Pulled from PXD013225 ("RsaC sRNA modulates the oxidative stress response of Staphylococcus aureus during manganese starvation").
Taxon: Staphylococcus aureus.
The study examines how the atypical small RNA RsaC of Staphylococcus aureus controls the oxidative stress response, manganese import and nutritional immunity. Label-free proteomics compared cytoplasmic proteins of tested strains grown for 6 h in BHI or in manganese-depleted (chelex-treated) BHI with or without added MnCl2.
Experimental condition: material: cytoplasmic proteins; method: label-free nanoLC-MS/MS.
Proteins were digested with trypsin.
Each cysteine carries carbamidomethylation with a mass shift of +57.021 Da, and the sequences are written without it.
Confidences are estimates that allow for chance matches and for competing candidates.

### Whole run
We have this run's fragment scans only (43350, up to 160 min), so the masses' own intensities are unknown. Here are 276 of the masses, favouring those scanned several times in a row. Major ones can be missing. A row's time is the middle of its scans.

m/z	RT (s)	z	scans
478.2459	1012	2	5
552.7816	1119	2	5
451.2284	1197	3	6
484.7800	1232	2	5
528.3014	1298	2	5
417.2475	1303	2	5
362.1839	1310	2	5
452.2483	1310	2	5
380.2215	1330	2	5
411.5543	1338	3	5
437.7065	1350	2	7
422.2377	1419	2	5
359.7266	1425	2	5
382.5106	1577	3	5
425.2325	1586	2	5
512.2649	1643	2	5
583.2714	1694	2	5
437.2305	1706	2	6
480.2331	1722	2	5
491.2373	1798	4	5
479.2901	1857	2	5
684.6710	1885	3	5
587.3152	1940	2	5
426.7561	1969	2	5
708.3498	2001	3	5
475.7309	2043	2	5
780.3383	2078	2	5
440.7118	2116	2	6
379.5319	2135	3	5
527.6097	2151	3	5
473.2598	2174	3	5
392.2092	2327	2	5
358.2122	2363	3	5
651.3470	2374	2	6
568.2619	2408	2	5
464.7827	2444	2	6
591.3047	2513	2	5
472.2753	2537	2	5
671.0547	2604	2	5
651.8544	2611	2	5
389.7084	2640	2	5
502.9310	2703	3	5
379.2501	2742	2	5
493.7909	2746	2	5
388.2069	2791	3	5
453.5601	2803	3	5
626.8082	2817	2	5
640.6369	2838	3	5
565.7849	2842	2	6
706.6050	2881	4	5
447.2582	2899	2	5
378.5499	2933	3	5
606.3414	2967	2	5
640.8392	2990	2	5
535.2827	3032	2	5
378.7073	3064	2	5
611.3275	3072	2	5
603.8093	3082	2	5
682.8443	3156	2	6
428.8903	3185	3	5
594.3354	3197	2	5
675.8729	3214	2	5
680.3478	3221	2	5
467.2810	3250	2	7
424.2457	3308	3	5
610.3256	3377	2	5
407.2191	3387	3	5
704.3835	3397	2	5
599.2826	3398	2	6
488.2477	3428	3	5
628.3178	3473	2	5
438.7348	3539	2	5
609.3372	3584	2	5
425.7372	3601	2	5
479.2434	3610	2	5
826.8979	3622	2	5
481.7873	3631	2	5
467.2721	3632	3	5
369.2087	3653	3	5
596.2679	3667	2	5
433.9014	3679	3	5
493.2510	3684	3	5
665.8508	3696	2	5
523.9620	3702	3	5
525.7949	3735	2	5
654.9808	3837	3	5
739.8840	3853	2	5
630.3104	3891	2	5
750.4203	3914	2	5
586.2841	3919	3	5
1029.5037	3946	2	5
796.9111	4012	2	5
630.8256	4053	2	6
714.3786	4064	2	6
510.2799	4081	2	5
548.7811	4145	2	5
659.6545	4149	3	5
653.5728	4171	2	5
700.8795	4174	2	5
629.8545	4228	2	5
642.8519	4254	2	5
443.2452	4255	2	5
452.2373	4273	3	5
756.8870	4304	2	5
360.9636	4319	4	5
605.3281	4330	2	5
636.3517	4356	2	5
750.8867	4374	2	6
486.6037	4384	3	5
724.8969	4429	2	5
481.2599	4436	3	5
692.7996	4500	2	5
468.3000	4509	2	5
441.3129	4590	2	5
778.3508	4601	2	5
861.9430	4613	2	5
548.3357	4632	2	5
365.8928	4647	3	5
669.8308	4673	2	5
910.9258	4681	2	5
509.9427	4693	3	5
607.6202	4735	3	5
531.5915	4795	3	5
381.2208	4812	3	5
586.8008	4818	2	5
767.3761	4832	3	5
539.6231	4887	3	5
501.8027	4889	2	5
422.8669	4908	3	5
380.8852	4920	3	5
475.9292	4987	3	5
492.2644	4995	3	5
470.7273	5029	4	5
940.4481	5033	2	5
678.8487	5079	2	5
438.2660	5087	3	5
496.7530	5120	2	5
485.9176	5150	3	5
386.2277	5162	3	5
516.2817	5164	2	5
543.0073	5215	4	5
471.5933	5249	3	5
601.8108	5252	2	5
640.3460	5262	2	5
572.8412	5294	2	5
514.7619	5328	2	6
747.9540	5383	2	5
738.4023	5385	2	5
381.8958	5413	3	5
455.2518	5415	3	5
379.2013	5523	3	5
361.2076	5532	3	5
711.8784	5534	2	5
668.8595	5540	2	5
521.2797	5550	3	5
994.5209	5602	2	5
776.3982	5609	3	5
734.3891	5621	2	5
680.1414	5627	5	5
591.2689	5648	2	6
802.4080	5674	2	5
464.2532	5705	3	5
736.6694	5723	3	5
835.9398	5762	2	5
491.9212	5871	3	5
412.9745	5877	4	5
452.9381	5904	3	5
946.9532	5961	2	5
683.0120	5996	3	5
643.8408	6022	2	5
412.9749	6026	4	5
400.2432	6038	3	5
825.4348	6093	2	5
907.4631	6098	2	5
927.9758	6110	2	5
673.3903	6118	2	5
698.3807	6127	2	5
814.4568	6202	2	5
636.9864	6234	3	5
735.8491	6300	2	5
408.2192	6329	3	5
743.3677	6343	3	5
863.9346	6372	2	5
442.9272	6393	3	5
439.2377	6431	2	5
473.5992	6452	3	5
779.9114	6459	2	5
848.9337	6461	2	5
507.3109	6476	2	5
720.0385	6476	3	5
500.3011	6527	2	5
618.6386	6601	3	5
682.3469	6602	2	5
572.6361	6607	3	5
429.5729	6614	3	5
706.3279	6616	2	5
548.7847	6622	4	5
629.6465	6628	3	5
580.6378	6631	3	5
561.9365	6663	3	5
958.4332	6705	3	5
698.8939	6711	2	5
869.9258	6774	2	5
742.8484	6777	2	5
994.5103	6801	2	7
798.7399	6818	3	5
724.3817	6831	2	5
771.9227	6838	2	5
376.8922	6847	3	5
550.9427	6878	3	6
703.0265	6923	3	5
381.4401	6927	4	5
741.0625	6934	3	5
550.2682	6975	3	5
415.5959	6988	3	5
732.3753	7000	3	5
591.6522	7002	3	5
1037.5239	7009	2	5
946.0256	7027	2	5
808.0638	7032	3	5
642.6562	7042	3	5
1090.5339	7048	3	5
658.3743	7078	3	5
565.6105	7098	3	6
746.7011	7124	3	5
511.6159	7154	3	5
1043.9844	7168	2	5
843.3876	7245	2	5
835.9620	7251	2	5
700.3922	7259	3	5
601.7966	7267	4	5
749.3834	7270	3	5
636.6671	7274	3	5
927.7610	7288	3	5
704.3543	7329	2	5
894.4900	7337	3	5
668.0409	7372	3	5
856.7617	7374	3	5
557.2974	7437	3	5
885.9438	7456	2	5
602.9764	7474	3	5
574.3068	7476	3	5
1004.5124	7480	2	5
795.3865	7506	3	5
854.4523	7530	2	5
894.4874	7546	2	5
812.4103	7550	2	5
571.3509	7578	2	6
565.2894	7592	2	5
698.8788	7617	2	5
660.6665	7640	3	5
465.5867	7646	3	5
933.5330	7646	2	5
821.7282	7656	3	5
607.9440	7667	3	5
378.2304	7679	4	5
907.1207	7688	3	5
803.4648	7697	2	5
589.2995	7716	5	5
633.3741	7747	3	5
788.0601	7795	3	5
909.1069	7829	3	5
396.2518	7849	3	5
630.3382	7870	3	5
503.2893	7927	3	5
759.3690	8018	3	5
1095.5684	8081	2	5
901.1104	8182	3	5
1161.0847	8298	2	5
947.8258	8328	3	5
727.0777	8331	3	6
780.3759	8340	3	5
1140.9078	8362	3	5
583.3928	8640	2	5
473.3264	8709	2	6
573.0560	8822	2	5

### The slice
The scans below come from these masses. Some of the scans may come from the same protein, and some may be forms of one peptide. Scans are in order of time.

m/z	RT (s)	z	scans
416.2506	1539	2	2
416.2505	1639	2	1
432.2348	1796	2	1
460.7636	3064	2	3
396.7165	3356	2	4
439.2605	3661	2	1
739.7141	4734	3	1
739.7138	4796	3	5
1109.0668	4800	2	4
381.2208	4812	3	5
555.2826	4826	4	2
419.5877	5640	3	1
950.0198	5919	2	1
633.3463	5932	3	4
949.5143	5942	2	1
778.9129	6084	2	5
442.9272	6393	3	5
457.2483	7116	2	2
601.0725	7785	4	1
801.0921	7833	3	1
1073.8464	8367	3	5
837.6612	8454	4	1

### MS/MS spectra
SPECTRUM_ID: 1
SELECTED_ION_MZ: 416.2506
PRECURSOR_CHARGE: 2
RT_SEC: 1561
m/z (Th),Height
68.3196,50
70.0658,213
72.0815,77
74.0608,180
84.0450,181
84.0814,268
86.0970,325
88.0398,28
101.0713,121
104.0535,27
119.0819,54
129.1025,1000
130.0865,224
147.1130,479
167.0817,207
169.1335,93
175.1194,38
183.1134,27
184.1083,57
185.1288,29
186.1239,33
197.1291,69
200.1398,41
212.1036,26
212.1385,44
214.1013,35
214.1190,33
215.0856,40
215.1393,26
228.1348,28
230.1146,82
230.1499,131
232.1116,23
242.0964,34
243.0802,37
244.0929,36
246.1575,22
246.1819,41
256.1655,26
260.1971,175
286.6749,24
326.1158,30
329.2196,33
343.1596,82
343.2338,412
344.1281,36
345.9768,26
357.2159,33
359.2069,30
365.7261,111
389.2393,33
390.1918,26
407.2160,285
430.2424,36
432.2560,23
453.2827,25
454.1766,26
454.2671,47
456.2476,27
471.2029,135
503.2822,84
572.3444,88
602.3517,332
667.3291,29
Possible identities:
- TKVNEIK (almost certain)
From: Trigger factor (tig, P66934)
Matched peaks: 72.0815 [Imm-V], 74.0608 [a1], 84.0450 [Imm-E-H2O], 84.0814 [Imm-K-NH3], 86.0970 [Imm-L/I], 129.1025 [y1-H2O], 130.0865 [y1-NH3], 147.1130 [y1], 212.1385 [b2-H2O], 230.1499 [b2], 260.1971 [y2], 329.2196 [b3], 343.1596 [int VNE], 357.2159 [y6-NH3++], 365.7261 [y6++], 389.2393 [y3], 456.2476 [int VNEI], 503.2822 [y4], 602.3517 [y5]

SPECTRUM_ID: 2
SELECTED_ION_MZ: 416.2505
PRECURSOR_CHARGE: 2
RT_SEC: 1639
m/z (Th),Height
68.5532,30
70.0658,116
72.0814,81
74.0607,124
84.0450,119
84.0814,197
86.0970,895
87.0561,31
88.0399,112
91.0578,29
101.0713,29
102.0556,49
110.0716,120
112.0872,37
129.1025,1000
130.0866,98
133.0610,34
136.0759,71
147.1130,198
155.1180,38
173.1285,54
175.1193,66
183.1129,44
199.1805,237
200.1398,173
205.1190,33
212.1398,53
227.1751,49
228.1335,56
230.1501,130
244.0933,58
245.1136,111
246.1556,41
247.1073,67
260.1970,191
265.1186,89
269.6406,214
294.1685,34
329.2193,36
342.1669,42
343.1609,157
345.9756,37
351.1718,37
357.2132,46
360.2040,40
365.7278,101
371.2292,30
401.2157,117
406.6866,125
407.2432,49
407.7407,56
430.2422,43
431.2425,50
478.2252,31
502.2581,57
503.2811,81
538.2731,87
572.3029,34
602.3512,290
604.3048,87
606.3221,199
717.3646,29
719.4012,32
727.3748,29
Same precursor as scan 1. Shared peaks include scan 1's b2, b3, y1, y2, y4, y5 and y6++.
Possible identities:
- TKVNEIK (almost certain)
From: Trigger factor (tig, P66934)
Matched peaks: 72.0814 [Imm-V], 74.0607 [a1], 84.0450 [Imm-E-H2O], 84.0814 [Imm-K-NH3], 86.0970 [Imm-L/I], 87.0561 [Imm-N], 102.0556 [Imm-E], 129.1025 [y1-H2O], 130.0866 [y1-NH3], 147.1130 [y1], 212.1398 [b2-H2O], 230.1501 [b2], 260.1970 [y2], 329.2193 [b3], 343.1609 [int VNE], 357.2132 [y6-NH3++], 365.7278 [y6++], 371.2292 [y3-H2O], 407.2432 [precursor-H2O++], 407.7407 [precursor-NH3++], 503.2811 [y4], 572.3029 [b5], 602.3512 [y5]

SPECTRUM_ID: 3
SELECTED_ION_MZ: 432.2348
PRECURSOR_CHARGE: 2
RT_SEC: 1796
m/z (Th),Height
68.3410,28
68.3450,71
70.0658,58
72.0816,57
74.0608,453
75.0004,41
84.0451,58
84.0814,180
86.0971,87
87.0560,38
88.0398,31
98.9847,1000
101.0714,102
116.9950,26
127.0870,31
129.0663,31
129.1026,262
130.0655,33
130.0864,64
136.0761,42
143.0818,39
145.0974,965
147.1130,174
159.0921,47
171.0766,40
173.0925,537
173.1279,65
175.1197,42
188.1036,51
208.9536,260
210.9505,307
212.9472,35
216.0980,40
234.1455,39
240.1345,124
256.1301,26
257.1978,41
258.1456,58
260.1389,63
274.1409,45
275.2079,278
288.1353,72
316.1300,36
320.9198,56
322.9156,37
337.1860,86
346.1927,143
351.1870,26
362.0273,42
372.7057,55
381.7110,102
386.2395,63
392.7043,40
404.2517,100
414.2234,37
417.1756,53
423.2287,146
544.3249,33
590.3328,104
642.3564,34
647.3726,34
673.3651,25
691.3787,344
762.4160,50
Possible identities:
- TATWEKK (almost certain)
From: Trigger factor (tig, P66934)
Matched peaks: 74.0608 [a1], 84.0451 [Imm-E-H2O], 84.0814 [Imm-K-NH3], 129.1026 [y1-H2O], 130.0864 [y1-NH3], 145.0974 [a2], 147.1130 [y1], 159.0921 [Imm-W], 173.0925 [b2], 240.1345 [int EK-H2O], 256.1301 [b3-H2O], 257.1978 [y2-H2O], 258.1456 [int EK], 260.1389 [int TW-CO], 274.1409 [b3], 275.2079 [y2], 288.1353 [int TW], 316.1300 [int WE], 337.1860 [y5-H2O++], 346.1927 [y5++], 372.7057 [y6-H2O++], 381.7110 [y6++], 386.2395 [y3-H2O], 404.2517 [y3], 417.1756 [int TWE], 423.2287 [precursor-H2O++], 590.3328 [y4], 673.3651 [y5-H2O], 691.3787 [y5], 762.4160 [y6]

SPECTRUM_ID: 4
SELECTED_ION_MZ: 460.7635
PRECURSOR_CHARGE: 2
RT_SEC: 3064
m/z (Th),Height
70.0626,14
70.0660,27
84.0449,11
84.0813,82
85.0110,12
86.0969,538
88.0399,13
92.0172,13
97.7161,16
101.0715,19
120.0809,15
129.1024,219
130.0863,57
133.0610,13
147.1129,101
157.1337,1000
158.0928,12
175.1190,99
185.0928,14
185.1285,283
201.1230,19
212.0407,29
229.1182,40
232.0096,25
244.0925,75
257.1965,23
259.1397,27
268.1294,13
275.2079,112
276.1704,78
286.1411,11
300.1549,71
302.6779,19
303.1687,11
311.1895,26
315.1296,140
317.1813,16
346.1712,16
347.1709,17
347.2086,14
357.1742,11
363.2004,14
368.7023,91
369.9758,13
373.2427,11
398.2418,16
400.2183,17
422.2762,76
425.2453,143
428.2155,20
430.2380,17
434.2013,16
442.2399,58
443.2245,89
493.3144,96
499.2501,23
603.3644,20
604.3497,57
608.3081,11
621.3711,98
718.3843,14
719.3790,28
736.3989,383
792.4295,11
Possible identities:
- ALDQAFKK (almost certain)
From: Trigger factor (tig, P66934)
Matched peaks: 84.0449 [Imm-Q-NH3], 84.0813 [Imm-K-NH3], 86.0969 [Imm-L/I], 88.0399 [Imm-D], 101.0715 [Imm-Q], 120.0809 [Imm-F], 129.1024 [y1-H2O], 130.0863 [y1-NH3], 147.1129 [y1], 157.1337 [a2], 185.1285 [b2], 201.1230 [int LD-CO], 229.1182 [int LD], 244.0925 [int DQ], 257.1965 [y2-H2O], 275.2079 [y2], 276.1704 [int FK], 300.1549 [b3], 302.6779 [y5-NH3++], 311.1895 [y5++], 315.1296 [int DQA], 347.1709 [int QAF], 347.2086 [int AFK], 357.1742 [int LDQ], 368.7023 [y6++], 400.2183 [a4], 422.2762 [y3], 425.2453 [y7++], 428.2155 [b4], 493.3144 [y4], 499.2501 [b5], 604.3497 [y5-NH3], 621.3711 [y5], 718.3843 [y6-H2O], 719.3790 [y6-NH3], 736.3989 [y6]

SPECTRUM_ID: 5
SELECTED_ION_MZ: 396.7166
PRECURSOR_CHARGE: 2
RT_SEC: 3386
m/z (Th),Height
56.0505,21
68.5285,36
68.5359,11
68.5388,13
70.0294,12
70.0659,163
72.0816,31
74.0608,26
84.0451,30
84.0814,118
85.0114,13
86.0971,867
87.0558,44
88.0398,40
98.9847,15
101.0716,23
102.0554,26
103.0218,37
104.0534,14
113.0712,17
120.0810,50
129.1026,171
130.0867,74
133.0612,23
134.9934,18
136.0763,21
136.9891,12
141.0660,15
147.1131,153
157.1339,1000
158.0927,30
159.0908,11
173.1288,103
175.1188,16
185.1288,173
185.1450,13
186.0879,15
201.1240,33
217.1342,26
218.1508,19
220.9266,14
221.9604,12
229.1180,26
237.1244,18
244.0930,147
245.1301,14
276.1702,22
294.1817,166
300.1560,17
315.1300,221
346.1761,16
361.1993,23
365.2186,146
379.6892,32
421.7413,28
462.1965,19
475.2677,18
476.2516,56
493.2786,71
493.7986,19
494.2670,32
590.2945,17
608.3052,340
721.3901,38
Against scan 4, the neutral mass is about 128.09 Da lighter. Shared peaks include scan 4's b2, b3 and y1. Shifted by that mass, divided by the ion's charge: that scan's y3 to 294.1817 (y2 here), y4 to 365.2186 (y3 here), y5 to 493.2786 (y4 here), y6 to 608.3052 (y5 here), y7++ to 361.1993 (y6++ here).
Possible identities:
- ALDQAFK (almost certain)
From: Trigger factor (tig, P66934)
Matched peaks: 84.0451 [Imm-Q-NH3], 84.0814 [Imm-K-NH3], 86.0971 [Imm-L/I], 88.0398 [Imm-D], 101.0716 [Imm-Q], 120.0810 [Imm-F], 129.1026 [y1-H2O], 130.0867 [y1-NH3], 147.1131 [y1], 157.1339 [a2], 185.1288 [b2], 201.1240 [int LD-CO], 229.1180 [int LD], 244.0930 [int DQ], 276.1702 [y2-H2O], 294.1817 [y2], 300.1560 [b3], 315.1300 [int DQA], 361.1993 [y6++], 365.2186 [y3], 462.1965 [int DQAF], 475.2677 [y4-H2O], 476.2516 [y4-NH3], 493.2786 [y4], 590.2945 [y5-H2O], 608.3052 [y5], 721.3901 [y6]

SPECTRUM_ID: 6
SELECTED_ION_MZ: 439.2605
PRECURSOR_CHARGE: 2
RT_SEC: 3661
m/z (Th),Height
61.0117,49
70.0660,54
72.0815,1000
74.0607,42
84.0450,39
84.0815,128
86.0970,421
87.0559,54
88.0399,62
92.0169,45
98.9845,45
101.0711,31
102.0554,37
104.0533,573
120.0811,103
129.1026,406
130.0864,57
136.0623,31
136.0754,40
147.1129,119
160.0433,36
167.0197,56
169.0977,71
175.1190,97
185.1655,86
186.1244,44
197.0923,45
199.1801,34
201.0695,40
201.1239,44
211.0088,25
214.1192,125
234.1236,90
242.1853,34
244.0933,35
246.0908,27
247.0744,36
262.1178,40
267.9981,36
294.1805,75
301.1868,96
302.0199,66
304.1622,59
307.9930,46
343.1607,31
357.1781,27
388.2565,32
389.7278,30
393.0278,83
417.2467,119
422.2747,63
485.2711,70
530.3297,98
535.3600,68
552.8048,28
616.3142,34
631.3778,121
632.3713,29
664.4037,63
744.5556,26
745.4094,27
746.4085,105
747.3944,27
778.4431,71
Possible identities:
- VNEIKFK (almost certain)
From: Trigger factor (tig, P66934)
Matched peaks: 72.0815 [Imm-V], 84.0450 [Imm-E-H2O], 84.0815 [Imm-K-NH3], 86.0970 [Imm-L/I], 87.0559 [Imm-N], 102.0554 [Imm-E], 120.0811 [Imm-F], 129.1026 [y1-H2O], 130.0864 [y1-NH3], 147.1129 [y1], 186.1244 [a2], 197.0923 [b2-NH3], 214.1192 [b2], 294.1805 [y2], 343.1607 [b3], 357.1781 [int NEI], 389.7278 [y6++], 422.2747 [y3], 485.2711 [int NEIK], 535.3600 [y4], 664.4037 [y5], 778.4431 [y6]

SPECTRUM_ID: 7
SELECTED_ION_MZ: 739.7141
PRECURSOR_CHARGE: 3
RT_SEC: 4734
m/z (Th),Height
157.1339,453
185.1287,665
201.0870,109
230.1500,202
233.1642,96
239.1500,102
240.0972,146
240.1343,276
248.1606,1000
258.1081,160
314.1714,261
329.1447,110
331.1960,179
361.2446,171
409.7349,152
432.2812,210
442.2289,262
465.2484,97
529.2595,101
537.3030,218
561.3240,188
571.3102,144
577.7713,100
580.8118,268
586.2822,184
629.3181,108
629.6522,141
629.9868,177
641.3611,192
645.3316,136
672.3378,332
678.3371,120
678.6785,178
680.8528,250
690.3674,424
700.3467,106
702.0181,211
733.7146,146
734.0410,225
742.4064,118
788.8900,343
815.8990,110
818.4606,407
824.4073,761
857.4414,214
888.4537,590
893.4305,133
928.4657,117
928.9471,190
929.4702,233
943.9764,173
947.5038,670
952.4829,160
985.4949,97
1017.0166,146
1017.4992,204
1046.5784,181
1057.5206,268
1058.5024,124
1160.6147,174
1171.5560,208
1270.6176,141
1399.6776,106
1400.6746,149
Possible identities:
- LAEQKATDAENVEKEEAITK (almost certain)
From: Trigger factor (tig, P66934)
Matched peaks: 157.1339 [a2], 185.1287 [b2], 201.0870 [int AE], 230.1500 [y2-H2O], 240.0972 [int EQ-H2O], 248.1606 [y2], 258.1081 [int EQ], 314.1714 [b3], 329.1447 [int AEQ], 361.2446 [y3], 409.7349 [y7++], 432.2812 [y4], 442.2289 [b4], 465.2484 [y8-H2O++], 529.2595 [b10++], 561.3240 [y5], 577.7713 [b11-NH3++], 580.8118 [y10++], 586.2822 [b11++], 641.3611 [b6], 645.3316 [y11++], 672.3378 [y12-NH3++], 678.3371 [y18+++], 680.8528 [y12++], 690.3674 [y6], 700.3467 [b13++], 702.0181 [y19+++], 733.7146 [precursor-H2O+++], 734.0410 [precursor-NH3+++], 742.4064 [b7], 788.8900 [y14++], 815.8990 [y15-NH3++], 818.4606 [y7], 824.4073 [y15++], 857.4414 [b8], 888.4537 [y16++], 893.4305 [b16++], 928.4657 [b9], 928.9471 [b17++], 943.9764 [y17-NH3++], 947.5038 [y8], 952.4829 [y17++], 985.4949 [b18++], 1017.0166 [y18++], 1046.5784 [y9], 1057.5206 [b10], 1160.6147 [y10], 1171.5560 [b11], 1270.6176 [b12], 1399.6776 [b13], 1400.6746 [b13 isotope]

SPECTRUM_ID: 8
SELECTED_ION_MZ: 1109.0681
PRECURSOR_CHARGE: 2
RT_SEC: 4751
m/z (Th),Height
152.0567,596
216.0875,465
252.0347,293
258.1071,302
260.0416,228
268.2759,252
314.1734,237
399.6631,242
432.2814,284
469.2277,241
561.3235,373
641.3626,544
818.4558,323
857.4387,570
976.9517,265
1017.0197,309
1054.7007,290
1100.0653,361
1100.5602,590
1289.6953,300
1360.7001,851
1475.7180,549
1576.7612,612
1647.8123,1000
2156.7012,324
Same neutral mass as scan 7, in a different charge state and at about the same time. Shared peaks include scan 7's b3, b6, b8, y4, y5, y7 and y18++.
Possible identities:
- LAEQKATDAENVEKEEAITK (highly likely)
From: Trigger factor (tig, P66934)
Matched peaks: 258.1071 [int EQ], 314.1734 [b3], 432.2814 [y4], 561.3235 [y5], 641.3626 [b6], 818.4558 [y7], 857.4387 [b8], 1017.0197 [y18++], 1100.0653 [precursor-H2O++], 1100.5602 [precursor-NH3++], 1360.7001 [y12], 1475.7180 [y13], 1576.7612 [y14], 1647.8123 [y15]

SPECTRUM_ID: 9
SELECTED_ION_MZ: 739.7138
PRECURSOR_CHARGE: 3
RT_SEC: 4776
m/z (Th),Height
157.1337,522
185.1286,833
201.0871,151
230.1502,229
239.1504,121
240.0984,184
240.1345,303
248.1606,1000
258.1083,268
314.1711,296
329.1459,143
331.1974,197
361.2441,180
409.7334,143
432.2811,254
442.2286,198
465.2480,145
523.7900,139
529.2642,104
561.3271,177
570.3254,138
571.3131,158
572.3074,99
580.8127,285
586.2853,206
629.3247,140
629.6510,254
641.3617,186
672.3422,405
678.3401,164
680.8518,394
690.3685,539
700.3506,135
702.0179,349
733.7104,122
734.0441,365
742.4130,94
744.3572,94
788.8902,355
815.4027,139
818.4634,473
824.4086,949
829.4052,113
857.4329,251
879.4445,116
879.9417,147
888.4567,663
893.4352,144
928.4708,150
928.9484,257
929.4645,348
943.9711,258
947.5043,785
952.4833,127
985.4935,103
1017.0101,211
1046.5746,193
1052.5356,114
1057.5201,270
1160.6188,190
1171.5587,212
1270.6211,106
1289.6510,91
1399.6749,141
Same precursor as scan 7. Recurring here: scan 7's y12++, y14++, y15++, y16++, y17++, y18++, y18+++ and y19+++.
Possible identities:
- LAEQKATDAENVEKEEAITK (almost certain)
From: Trigger factor (tig, P66934)
Matched peaks: 157.1337 [a2], 185.1286 [b2], 201.0871 [int AE], 230.1502 [y2-H2O], 240.0984 [int EQ-H2O], 248.1606 [y2], 258.1083 [int EQ], 314.1711 [b3], 329.1459 [int AEQ], 361.2441 [y3], 409.7334 [y7++], 432.2811 [y4], 442.2286 [b4], 465.2480 [y8-H2O++], 523.7900 [y9++], 529.2642 [b10++], 561.3271 [y5], 570.3254 [b5], 572.3074 [y10-NH3++], 580.8127 [y10++], 586.2853 [b11++], 641.3617 [b6], 672.3422 [y12-NH3++], 678.3401 [y18+++], 680.8518 [y12++], 690.3685 [y6], 702.0179 [y19+++], 733.7104 [precursor-H2O+++], 734.0441 [precursor-NH3+++], 742.4130 [b7], 788.8902 [y14++], 815.4027 [y15-H2O++], 818.4634 [y7], 824.4086 [y15++], 857.4329 [b8], 879.4445 [y16-H2O++], 879.9417 [y16-NH3++], 888.4567 [y16++], 893.4352 [b16++], 928.4708 [b9], 928.9484 [b17++], 943.9711 [y17-NH3++], 947.5043 [y8], 952.4833 [y17++], 985.4935 [b18++], 1017.0101 [y18++], 1046.5746 [y9], 1052.5356 [y19++], 1057.5201 [b10], 1160.6188 [y10], 1171.5587 [b11], 1270.6211 [b12], 1289.6510 [y11], 1399.6749 [b13]

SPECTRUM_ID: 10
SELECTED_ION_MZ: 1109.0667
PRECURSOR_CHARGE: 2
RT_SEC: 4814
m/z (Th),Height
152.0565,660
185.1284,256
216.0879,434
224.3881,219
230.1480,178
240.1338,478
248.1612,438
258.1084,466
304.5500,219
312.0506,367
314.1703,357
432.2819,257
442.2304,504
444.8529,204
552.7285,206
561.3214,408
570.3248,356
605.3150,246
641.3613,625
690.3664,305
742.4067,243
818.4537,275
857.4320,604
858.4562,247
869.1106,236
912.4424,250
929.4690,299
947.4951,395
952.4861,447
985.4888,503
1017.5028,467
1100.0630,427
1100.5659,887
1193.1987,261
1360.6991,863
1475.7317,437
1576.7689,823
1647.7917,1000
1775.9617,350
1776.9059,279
Same neutral mass as scan 9, at another charge. The peaks in common include that scan's b18++, y2, y4, y5, y6, y7, y8 and y17++.
Possible identities:
- LAEQKATDAENVEKEEAITK (almost certain)
From: Trigger factor (tig, P66934)
Matched peaks: 185.1284 [b2], 230.1480 [y2-H2O], 248.1612 [y2], 258.1084 [int EQ], 314.1703 [b3], 432.2819 [y4], 442.2304 [b4], 561.3214 [y5], 570.3248 [b5], 641.3613 [b6], 690.3664 [y6], 742.4067 [b7], 818.4537 [y7], 857.4320 [b8], 947.4951 [y8], 952.4861 [y17++], 985.4888 [b18++], 1100.0630 [precursor-H2O++], 1100.5659 [precursor-NH3++], 1360.6991 [y12], 1475.7317 [y13], 1576.7689 [y14], 1647.7917 [y15]

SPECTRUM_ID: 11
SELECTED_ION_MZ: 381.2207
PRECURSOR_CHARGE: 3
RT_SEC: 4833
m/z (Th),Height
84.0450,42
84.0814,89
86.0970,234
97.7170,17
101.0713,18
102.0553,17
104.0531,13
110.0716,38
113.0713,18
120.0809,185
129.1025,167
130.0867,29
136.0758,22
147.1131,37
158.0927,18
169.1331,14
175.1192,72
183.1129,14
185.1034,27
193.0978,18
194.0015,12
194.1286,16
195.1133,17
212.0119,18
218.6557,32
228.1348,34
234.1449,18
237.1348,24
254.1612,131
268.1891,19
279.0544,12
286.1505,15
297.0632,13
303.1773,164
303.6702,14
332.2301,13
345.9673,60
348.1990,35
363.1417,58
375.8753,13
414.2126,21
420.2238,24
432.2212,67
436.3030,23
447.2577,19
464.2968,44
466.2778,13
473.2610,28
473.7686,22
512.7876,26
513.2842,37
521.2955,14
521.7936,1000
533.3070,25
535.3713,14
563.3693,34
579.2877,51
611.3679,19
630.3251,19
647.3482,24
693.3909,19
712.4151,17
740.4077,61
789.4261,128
Possible identities:
- VPRPIFEQR (almost certain)
From: Trigger factor (tig, P66934)
Matched peaks: 84.0450 [Imm-E-H2O], 86.0970 [Imm-L/I], 101.0713 [Imm-Q], 102.0553 [Imm-E], 120.0809 [Imm-F], 158.0927 [y1-NH3], 169.1331 [a2], 175.1192 [y1], 254.1612 [int PR], 286.1505 [y2-NH3], 303.1773 [y2], 348.1990 [y8+++], 414.2126 [y3-H2O], 432.2212 [y3], 464.2968 [int PRPI], 473.2610 [y7++], 512.7876 [y8-H2O++], 513.2842 [y8-NH3++], 521.7936 [y8++], 535.3713 [a5], 563.3693 [b5], 579.2877 [y4], 611.3679 [int PRPIF], 740.4077 [int PRPIFE], 789.4261 [y6]

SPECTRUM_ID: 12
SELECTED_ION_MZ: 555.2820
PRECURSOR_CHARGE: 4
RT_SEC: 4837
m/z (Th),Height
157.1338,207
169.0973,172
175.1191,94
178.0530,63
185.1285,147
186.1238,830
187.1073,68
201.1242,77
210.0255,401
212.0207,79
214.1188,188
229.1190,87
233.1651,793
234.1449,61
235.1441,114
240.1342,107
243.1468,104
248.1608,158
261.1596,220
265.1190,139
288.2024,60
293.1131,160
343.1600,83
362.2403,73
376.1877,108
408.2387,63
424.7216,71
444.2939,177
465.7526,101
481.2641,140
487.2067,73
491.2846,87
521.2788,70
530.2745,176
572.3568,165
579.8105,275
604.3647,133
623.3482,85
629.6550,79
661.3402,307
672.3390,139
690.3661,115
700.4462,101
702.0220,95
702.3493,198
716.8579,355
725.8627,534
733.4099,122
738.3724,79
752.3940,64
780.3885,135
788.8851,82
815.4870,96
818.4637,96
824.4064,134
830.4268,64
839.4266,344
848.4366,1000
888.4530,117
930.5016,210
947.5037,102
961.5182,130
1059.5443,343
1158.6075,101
Possible identities:
- LAEQKATDAENVEKEEAITK picked at isotope +1 (about even)
- LAEQ[Deamidated]KATDAENVEKEEAITK (less likely)
The extra dalton could be deamidation or an isotope peak.
From: Trigger factor (tig, P66934)
Matched peaks, assuming the first: 157.1338 [a2], 185.1285 [b2], 248.1608 [y2], 623.3482 [b6-H2O], 672.3390 [y12-NH3++], 690.3661 [y6], 702.0220 [y19+++], 738.3724 [y13++], 788.8851 [y14++], 818.4637 [y7], 824.4064 [y15++], 839.4266 [b8-H2O], 888.4530 [y16++], 947.5037 [y8]

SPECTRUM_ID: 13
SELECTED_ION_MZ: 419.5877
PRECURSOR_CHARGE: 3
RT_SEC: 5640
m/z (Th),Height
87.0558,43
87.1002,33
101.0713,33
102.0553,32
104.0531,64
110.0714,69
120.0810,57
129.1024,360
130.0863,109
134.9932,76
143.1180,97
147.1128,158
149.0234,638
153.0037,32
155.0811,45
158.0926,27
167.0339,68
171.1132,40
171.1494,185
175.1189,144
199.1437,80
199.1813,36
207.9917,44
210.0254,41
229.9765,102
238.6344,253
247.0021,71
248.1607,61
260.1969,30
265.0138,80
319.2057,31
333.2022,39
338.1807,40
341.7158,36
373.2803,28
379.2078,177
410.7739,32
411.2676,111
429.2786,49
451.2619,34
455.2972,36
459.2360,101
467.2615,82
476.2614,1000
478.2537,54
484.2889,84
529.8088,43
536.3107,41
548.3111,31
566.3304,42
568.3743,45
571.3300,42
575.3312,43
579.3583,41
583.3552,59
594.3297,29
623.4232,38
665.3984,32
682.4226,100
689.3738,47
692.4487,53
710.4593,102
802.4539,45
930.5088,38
Possible identities:
- VVKQINVPGFR (almost certain)
From: Trigger factor (tig, P66934)
Matched peaks: 87.0558 [Imm-N], 101.0713 [Imm-Q], 120.0810 [Imm-F], 155.0811 [int PG], 158.0926 [y1-NH3], 171.1494 [a2], 175.1189 [y1], 199.1437 [b2], 238.6344 [y4++], 333.2022 [b6-NH3++], 341.7158 [b6++], 379.2078 [y3], 455.2972 [b4], 459.2360 [y4-NH3], 476.2614 [y4], 484.2889 [int KQIN], 529.8088 [y9++], 575.3312 [y5], 665.3984 [b6-NH3], 682.4226 [b6], 689.3738 [y6], 802.4539 [y7], 930.5088 [y8]

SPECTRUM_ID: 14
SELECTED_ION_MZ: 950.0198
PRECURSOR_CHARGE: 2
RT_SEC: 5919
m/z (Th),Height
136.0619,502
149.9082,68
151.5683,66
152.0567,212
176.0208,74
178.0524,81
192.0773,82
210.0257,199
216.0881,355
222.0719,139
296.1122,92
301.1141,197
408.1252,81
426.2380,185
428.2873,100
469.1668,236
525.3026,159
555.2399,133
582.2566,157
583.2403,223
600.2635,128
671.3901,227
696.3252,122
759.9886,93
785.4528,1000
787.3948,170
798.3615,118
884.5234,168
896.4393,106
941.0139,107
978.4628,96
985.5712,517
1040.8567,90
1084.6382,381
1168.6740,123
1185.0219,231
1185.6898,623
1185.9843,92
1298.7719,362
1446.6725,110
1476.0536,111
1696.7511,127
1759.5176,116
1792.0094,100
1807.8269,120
Possible identities:
- EGNEGLLTVTVPAEKVNK picked at isotope +1 (highly likely)
From: Trigger factor (tig, P66934)
Matched peaks: 301.1141 [b3], 426.2380 [int PAEK], 469.1668 [b5-H2O], 525.3026 [int PAEKV], 582.2566 [b6-H2O], 583.2403 [b6-NH3], 600.2635 [b6], 696.3252 [b7-NH3], 785.4528 [y7], 884.5234 [y8], 896.4393 [b9-NH3], 985.5712 [y9], 1084.6382 [y10], 1185.6898 [y11], 1298.7719 [y12]

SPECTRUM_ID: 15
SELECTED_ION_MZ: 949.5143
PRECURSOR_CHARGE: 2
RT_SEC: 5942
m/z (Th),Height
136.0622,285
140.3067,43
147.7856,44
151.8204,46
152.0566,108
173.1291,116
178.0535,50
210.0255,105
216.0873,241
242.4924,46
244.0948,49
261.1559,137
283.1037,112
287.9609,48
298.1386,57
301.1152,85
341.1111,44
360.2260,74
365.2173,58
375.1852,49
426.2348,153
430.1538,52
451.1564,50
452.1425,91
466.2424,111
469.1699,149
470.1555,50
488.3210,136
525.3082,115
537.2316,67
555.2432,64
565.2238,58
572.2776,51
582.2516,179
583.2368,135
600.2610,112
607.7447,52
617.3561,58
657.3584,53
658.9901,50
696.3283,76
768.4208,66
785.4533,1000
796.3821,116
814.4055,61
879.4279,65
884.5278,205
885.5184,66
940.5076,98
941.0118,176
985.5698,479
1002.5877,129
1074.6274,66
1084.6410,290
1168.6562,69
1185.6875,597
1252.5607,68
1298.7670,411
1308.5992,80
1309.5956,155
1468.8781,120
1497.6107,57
Possible identities:
- EGNEGLLTVTVPAEKVNK (almost certain)
From: Trigger factor (tig, P66934)
Matched peaks: 244.0948 [int NE], 261.1559 [y2], 283.1037 [b3-H2O], 298.1386 [int PAE], 301.1152 [b3], 360.2260 [y3], 426.2348 [int PAEK], 430.1538 [b4], 469.1699 [b5-H2O], 470.1555 [b5-NH3], 488.3210 [y4], 525.3082 [int PAEKV], 582.2516 [b6-H2O], 583.2368 [b6-NH3], 600.2610 [b6], 617.3561 [y5], 696.3283 [b7-NH3], 768.4208 [y7-NH3], 785.4533 [y7], 796.3821 [b8-H2O], 814.4055 [b8], 884.5278 [y8], 940.5076 [precursor-H2O++], 941.0118 [precursor-NH3++], 985.5698 [y9], 1084.6410 [y10], 1168.6562 [y11-NH3], 1185.6875 [y11], 1298.7670 [y12], 1468.8781 [y14]

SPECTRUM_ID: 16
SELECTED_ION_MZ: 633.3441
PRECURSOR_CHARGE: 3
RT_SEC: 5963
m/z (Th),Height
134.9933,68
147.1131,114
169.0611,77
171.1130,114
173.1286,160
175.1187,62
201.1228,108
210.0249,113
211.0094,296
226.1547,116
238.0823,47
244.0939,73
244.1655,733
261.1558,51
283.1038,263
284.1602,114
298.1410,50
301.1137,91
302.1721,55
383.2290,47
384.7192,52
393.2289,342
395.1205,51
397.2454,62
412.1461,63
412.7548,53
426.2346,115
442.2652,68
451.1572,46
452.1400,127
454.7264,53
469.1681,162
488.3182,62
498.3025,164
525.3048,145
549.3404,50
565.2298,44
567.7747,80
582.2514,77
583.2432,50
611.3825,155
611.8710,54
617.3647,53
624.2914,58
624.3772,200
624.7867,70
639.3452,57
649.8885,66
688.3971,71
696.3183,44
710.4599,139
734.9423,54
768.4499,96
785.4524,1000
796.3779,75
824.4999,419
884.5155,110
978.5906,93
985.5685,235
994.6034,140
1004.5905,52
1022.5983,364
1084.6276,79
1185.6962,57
The same neutral mass as scan 15, at another charge and at about the same time. Shared peaks include that scan's y2, y4, y5, y7, y8, y9, y10 and y11.
Possible identities:
- EGNEGLLTVTVPAEKVNK (almost certain)
From: Trigger factor (tig, P66934)
Matched peaks: 147.1131 [y1], 169.0611 [b2-H2O], 261.1558 [y2], 283.1038 [b3-H2O], 284.1602 [int TVT-H2O], 298.1410 [int PAE], 301.1137 [b3], 302.1721 [int TVT], 384.7192 [y7-NH3++], 393.2289 [y7++], 397.2454 [int VTVP], 412.1461 [b4-H2O], 426.2346 [int PAEK], 469.1681 [b5-H2O], 488.3182 [y4], 525.3048 [int PAEKV], 582.2514 [b6-H2O], 583.2432 [b6-NH3], 617.3647 [y5], 639.3452 [int PAEKVN], 649.8885 [y12++], 688.3971 [y6], 696.3183 [b7-NH3], 734.9423 [y14++], 785.4524 [y7], 796.3779 [b8-H2O], 884.5155 [y8], 985.5685 [y9], 1084.6276 [y10], 1185.6962 [y11]
Another precursor seems to contribute: RLIDIVNPTPK, 2+, precursor 633.38. Ions: 244.1655 [y2], 442.2652 [y4], 498.3025 [b4], 710.4599 [b6], 824.4999 [b7], 1022.5983 [b9]

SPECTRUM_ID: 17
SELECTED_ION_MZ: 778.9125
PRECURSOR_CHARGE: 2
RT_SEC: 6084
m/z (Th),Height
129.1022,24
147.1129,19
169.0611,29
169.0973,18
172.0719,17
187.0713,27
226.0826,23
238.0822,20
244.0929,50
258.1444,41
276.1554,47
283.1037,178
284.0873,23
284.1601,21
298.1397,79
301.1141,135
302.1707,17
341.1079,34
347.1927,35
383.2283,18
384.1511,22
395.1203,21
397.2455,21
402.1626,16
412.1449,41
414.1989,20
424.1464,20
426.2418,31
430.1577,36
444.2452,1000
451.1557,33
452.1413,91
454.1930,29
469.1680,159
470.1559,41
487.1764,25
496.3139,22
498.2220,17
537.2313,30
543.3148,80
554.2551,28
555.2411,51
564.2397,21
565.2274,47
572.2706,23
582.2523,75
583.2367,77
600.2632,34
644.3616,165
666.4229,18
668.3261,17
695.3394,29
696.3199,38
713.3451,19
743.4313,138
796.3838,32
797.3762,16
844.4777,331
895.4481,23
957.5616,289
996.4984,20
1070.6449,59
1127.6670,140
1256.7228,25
Compared with scan 16, the neutral mass is about 341.20 Da lighter. Recurring here: that scan's b3 and y1. Moved by the same mass: scan 16's y6 to 347.1927 (y3 here), y7 to 444.2452 (y4 here), y8 to 543.3148 (y5 here), y9 to 644.3616 (y6 here), y10 to 743.4313 (y7 here).
Possible identities:
- EGNEGLLTVTVPAEK (almost certain)
From: Trigger factor (tig, P66934)
Matched peaks: 129.1022 [y1-H2O], 147.1129 [y1], 169.0611 [b2-H2O], 169.0973 [int PA], 172.0719 [int GN], 187.0713 [b2], 226.0826 [int NE-H2O], 244.0929 [int NE], 258.1444 [y2-H2O], 276.1554 [y2], 283.1037 [b3-H2O], 284.0873 [b3-NH3], 284.1601 [int TVT-H2O], 298.1397 [int PAE], 301.1141 [b3], 302.1707 [int TVT], 347.1927 [y3], 397.2455 [int VTVP], 402.1626 [a4], 412.1449 [b4-H2O], 414.1989 [int NEGL], 430.1577 [b4], 444.2452 [y4], 469.1680 [b5-H2O], 470.1559 [b5-NH3], 487.1764 [b5], 543.3148 [y5], 572.2706 [a6], 582.2523 [b6-H2O], 583.2367 [b6-NH3], 600.2632 [b6], 644.3616 [y6], 695.3394 [b7-H2O], 696.3199 [b7-NH3], 713.3451 [b7], 743.4313 [y7], 796.3838 [b8-H2O], 844.4777 [y8], 895.4481 [b9-H2O], 957.5616 [y9], 996.4984 [b10-H2O], 1070.6449 [y10], 1127.6670 [y11]

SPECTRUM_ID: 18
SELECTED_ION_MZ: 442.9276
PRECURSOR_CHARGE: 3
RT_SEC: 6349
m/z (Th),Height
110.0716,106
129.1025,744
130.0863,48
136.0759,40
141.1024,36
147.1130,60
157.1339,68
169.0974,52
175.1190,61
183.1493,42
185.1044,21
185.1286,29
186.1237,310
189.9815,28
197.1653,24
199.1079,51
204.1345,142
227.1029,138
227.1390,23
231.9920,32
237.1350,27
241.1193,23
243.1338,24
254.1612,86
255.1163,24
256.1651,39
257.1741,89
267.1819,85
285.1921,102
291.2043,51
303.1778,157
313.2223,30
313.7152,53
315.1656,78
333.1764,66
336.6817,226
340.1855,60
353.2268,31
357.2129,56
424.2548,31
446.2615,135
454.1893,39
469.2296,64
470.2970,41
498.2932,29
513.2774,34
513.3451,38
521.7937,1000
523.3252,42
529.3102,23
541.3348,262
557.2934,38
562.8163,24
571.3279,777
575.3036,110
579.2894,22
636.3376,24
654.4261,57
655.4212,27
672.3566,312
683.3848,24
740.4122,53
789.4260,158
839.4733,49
Compared with scan 11, this peptide measures about 185.12 Da heavier. Recurring here: that scan's y1, y2, y4, y6 and y8++.
Possible identities:
- GKVPRPIFEQR (highly likely)
From: Trigger factor (tig, P66934)
Matched peaks: 169.0974 [b2-NH3], 175.1190 [y1], 186.1237 [b2], 254.1612 [int PR], 267.1819 [b3-H2O], 285.1921 [b3], 303.1778 [y2], 353.2268 [int VPR], 513.2774 [y8-NH3++], 521.7937 [y8++], 562.8163 [y9-NH3++], 571.3279 [y9++], 579.2894 [y4], 740.4122 [int PRPIFE], 789.4260 [y6]
Another precursor seems to contribute: ALKEVLPELEGK, 3+, precursor 442.59. Ions: 147.1130 [y1], 185.1286 [b2], 204.1345 [y2], 313.2223 [b3], 333.1764 [y3], 446.2615 [y4], 541.3348 [b5], 575.3036 [y5], 672.3566 [y6]

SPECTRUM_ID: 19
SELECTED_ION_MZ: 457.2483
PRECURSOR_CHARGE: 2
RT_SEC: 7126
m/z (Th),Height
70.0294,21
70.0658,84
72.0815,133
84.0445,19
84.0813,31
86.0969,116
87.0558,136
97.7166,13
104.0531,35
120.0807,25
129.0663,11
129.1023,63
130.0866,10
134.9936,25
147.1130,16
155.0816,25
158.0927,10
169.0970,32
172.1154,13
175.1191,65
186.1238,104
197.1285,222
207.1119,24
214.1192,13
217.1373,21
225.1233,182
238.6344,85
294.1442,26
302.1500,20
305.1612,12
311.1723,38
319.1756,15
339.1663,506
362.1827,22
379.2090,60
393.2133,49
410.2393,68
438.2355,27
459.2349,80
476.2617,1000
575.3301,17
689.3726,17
Relative to scan 13, the neutral mass is about 343.26 Da lighter. The peaks in common include that scan's y1, y3, y4, y4++, y5 and y6. Moved by the same mass: that scan's b6 to 339.1663 (b3 here).
Possible identities:
- [Gln->pyro-Glu]-QINVPGFR (almost certain)
From: Trigger factor (tig, P66934)
Matched peaks: 70.0658 [Imm-P], 72.0815 [Imm-V], 84.0445 [a1], 86.0969 [Imm-L/I], 87.0558 [Imm-N], 120.0807 [Imm-F], 155.0816 [int PG], 158.0927 [y1-NH3], 175.1191 [y1], 186.1238 [int NV-CO], 197.1285 [a2], 207.1119 [b2-H2O], 214.1192 [int NV], 225.1233 [b2], 238.6344 [y4++], 302.1500 [int PGF], 305.1612 [y2-NH3], 311.1723 [a3], 339.1663 [b3], 362.1827 [y3-NH3], 379.2090 [y3], 410.2393 [a4], 438.2355 [b4], 459.2349 [y4-NH3], 476.2617 [y4], 575.3301 [y5], 689.3726 [y6]

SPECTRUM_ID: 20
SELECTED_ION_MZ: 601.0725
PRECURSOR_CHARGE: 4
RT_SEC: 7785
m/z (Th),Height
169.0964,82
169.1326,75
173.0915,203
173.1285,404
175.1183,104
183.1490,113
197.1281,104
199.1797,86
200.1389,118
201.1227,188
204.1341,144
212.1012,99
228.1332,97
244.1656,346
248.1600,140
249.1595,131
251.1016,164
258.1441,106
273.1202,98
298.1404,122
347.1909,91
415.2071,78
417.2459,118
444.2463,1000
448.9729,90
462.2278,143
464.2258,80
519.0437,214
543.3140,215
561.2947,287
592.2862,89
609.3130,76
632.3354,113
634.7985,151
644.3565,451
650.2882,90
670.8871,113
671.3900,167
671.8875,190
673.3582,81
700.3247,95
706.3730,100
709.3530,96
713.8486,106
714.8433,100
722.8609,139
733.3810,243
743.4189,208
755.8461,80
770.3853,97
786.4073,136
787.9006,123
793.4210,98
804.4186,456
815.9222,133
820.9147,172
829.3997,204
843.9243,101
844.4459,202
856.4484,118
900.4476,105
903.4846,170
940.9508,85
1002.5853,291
Compared with scan 17, this peptide measures about 844.45 Da heavier. The peaks in common include that scan's y3, y4, y5, y6 and y7.
Possible identities:
- TATWEKKEGNEGLLTVTVPAEK (highly likely)
From: Trigger factor (tig, P66934)
Matched peaks: 173.0915 [b2], 258.1441 [y2-H2O], 298.1404 [int PAE], 347.1909 [y3], 444.2463 [y4], 543.3140 [y5], 644.3565 [y6], 700.3247 [b6-NH3], 713.8486 [b13-H2O++], 722.8609 [b13++], 743.4189 [y7], 770.3853 [b14-H2O++], 820.9147 [b15-H2O++]
Another precursor seems to contribute: STDALLNNAVATAVETGR, 3+, precursor 601.65. Ions: 175.1183 [y1], 462.2278 [y4], 561.2947 [y5], 632.3354 [y6], 733.3810 [y7], 804.4186 [y8], 829.3997 [b8], 903.4846 [y9]

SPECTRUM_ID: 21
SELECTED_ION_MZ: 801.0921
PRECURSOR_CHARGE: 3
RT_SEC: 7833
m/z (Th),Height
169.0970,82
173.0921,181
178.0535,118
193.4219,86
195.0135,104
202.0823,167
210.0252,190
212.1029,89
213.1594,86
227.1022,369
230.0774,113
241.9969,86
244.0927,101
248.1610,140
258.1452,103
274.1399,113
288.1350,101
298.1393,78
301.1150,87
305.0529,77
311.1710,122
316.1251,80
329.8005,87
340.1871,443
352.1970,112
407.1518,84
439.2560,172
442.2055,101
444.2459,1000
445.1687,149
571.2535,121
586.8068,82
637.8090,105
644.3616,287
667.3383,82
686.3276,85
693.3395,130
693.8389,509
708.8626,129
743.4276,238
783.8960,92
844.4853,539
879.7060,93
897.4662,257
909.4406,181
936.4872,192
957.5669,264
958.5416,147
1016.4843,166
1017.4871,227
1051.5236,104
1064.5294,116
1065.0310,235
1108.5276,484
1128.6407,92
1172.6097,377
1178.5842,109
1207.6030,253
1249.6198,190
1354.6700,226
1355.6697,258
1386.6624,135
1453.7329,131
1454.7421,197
The same neutral mass as scan 20, at another charge. The peaks in common include that scan's b2, y4, y6 and y7.
Possible identities:
- TATWEKKEGNEGLLTVTVPAEK (highly likely)
From: Trigger factor (tig, P66934)
Matched peaks: 173.0921 [b2], 258.1452 [y2-H2O], 274.1399 [b3], 298.1393 [int PAE], 301.1150 [int EGN], 442.2055 [b4-H2O], 444.2459 [y4], 571.2535 [b5-H2O], 637.8090 [b11++], 644.3616 [y6], 743.4276 [y7], 844.4853 [y8], 957.5669 [y9]

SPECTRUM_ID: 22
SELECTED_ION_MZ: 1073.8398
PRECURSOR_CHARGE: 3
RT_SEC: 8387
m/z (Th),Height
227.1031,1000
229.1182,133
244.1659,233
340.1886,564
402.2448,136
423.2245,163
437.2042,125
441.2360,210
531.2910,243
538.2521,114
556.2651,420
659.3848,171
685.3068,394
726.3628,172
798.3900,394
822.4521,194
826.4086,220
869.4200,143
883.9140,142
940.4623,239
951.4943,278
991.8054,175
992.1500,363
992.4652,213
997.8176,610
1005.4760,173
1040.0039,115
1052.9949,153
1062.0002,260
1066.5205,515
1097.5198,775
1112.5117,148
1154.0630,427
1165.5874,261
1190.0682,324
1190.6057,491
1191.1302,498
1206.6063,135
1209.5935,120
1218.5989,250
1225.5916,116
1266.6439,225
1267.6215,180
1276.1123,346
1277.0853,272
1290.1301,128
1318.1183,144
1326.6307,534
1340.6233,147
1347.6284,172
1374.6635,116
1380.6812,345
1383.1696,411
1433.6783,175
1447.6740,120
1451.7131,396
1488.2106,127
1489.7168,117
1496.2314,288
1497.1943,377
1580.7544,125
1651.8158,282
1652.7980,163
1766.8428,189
Possible identities:
- EVPELTDEIANELDAEANTVDEYKENLR (almost certain)
From: Trigger factor (tig, P66934)
Matched peaks: 227.1031 [int PE], 229.1182 [b2], 340.1886 [int PEL], 402.2448 [y3], 437.2042 [b4-H2O], 441.2360 [int PELT], 531.2910 [y4], 556.2651 [int PELTD], 659.3848 [y5], 685.3068 [int PELTDE], 726.3628 [y12++], 822.4521 [y6], 826.4086 [y14++], 883.9140 [y15++], 940.4623 [y16++], 951.4943 [y7], 997.8176 [y26+++], 1052.9949 [y18-H2O++], 1062.0002 [y18++], 1066.5205 [y8], 1097.5198 [b10], 1154.0630 [y20++], 1165.5874 [y9], 1209.5935 [y21-H2O++], 1218.5989 [y21++], 1266.6439 [y10], 1276.1123 [y22++], 1318.1183 [y23-NH3++], 1326.6307 [y23++], 1340.6233 [b12], 1374.6635 [y24-NH3++], 1380.6812 [y11], 1383.1696 [y24++], 1433.6783 [y12-H2O], 1447.6740 [y25++], 1451.7131 [y12], 1496.2314 [y26++], 1580.7544 [y13], 1651.8158 [y14], 1766.8428 [y15]

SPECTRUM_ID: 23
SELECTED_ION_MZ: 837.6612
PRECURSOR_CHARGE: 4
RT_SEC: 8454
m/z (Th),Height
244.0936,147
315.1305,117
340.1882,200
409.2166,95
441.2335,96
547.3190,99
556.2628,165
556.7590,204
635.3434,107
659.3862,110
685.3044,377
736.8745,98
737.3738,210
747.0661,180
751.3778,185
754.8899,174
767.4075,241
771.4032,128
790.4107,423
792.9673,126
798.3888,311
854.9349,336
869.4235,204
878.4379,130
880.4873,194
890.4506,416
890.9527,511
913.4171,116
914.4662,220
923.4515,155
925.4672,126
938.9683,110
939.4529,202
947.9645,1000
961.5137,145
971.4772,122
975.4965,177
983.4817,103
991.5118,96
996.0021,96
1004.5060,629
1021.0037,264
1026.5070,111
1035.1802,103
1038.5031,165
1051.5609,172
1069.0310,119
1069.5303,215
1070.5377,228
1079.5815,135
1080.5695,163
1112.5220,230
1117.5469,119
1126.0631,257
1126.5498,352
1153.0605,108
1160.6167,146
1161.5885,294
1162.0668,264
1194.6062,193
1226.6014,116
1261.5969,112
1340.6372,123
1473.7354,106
Relative to scan 22, this peptide measures about 128.12 Da heavier. Shared peaks include scan 22's b12. Moved by the same mass, divided by the ion's charge: that scan's y12++ to 790.4107 (y13++ here), y14++ to 890.4506 (y15++ here), y15++ to 947.9645 (y16++ here), y16++ to 1004.5060 (y17++ here), y18++ to 1126.0631 (y19++ here).
Possible identities:
- EVPELTDEIANELDAEANTVDEYKENLRK (highly likely)
From: Trigger factor (tig, P66934)
Matched peaks: 315.1305 [int ANE], 340.1882 [int PEL], 441.2335 [int PELT], 556.2628 [int PELTD], 659.3862 [y5], 685.3044 [int PELTDE], 754.8899 [y12++], 790.4107 [y13++], 854.9349 [y14++], 890.4506 [y15++], 890.9527 [y15++ isotope], 913.4171 [b8], 938.9683 [y16-H2O++], 939.4529 [y16-NH3++], 947.9645 [y16++], 996.0021 [y17-NH3++], 1004.5060 [y17++], 1026.5070 [b9], 1069.0310 [y18++], 1069.5303 [y18++ isotope], 1079.5815 [y8], 1117.5469 [y19-NH3++], 1126.0631 [y19++], 1153.0605 [y20-NH3++], 1194.6062 [y9], 1340.6372 [b12]

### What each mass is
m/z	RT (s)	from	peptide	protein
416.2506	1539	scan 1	TKVNEIK	tig
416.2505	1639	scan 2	TKVNEIK	tig
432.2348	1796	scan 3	TATWEKK	tig
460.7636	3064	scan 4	ALDQAFKK	tig
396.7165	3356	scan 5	ALDQAFK	tig
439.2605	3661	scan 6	VNEIKFK	tig
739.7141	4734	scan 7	LAEQKATDAENVEKEEAITK	tig
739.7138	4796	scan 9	LAEQKATDAENVEKEEAITK	tig
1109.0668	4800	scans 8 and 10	LAEQKATDAENVEKEEAITK	tig
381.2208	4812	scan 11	VPRPIFEQR	tig
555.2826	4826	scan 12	LAEQKATDAENVEKEEAITK picked at isotope +1 (uncertain)	tig
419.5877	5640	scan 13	VVKQINVPGFR	tig
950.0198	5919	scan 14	EGNEGLLTVTVPAEKVNK picked at isotope +1	tig
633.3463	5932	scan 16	EGNEGLLTVTVPAEKVNK	tig
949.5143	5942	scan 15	EGNEGLLTVTVPAEKVNK	tig
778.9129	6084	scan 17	EGNEGLLTVTVPAEK	tig
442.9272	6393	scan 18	GKVPRPIFEQR	tig
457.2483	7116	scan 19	[Gln->pyro-Glu]-QINVPGFR	tig
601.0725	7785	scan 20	TATWEKKEGNEGLLTVTVPAEK	tig
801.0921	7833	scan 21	TATWEKKEGNEGLLTVTVPAEK	tig
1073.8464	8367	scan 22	EVPELTDEIANELDAEANTVDEYKENLR	tig
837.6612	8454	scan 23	EVPELTDEIANELDAEANTVDEYKENLRK	tig

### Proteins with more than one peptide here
- Scans 1, 2, 3, 4, 5, 6, 7, 8, 9, 10, 11, 12, 13, 14, 15, 16, 17, 18, 19, 20, 21, 22 and 23: 15 peptides of Trigger factor (tig, P66934). These scans cover residues 2-45, 47-57, 237-274 and 276-295 of its 433 residues.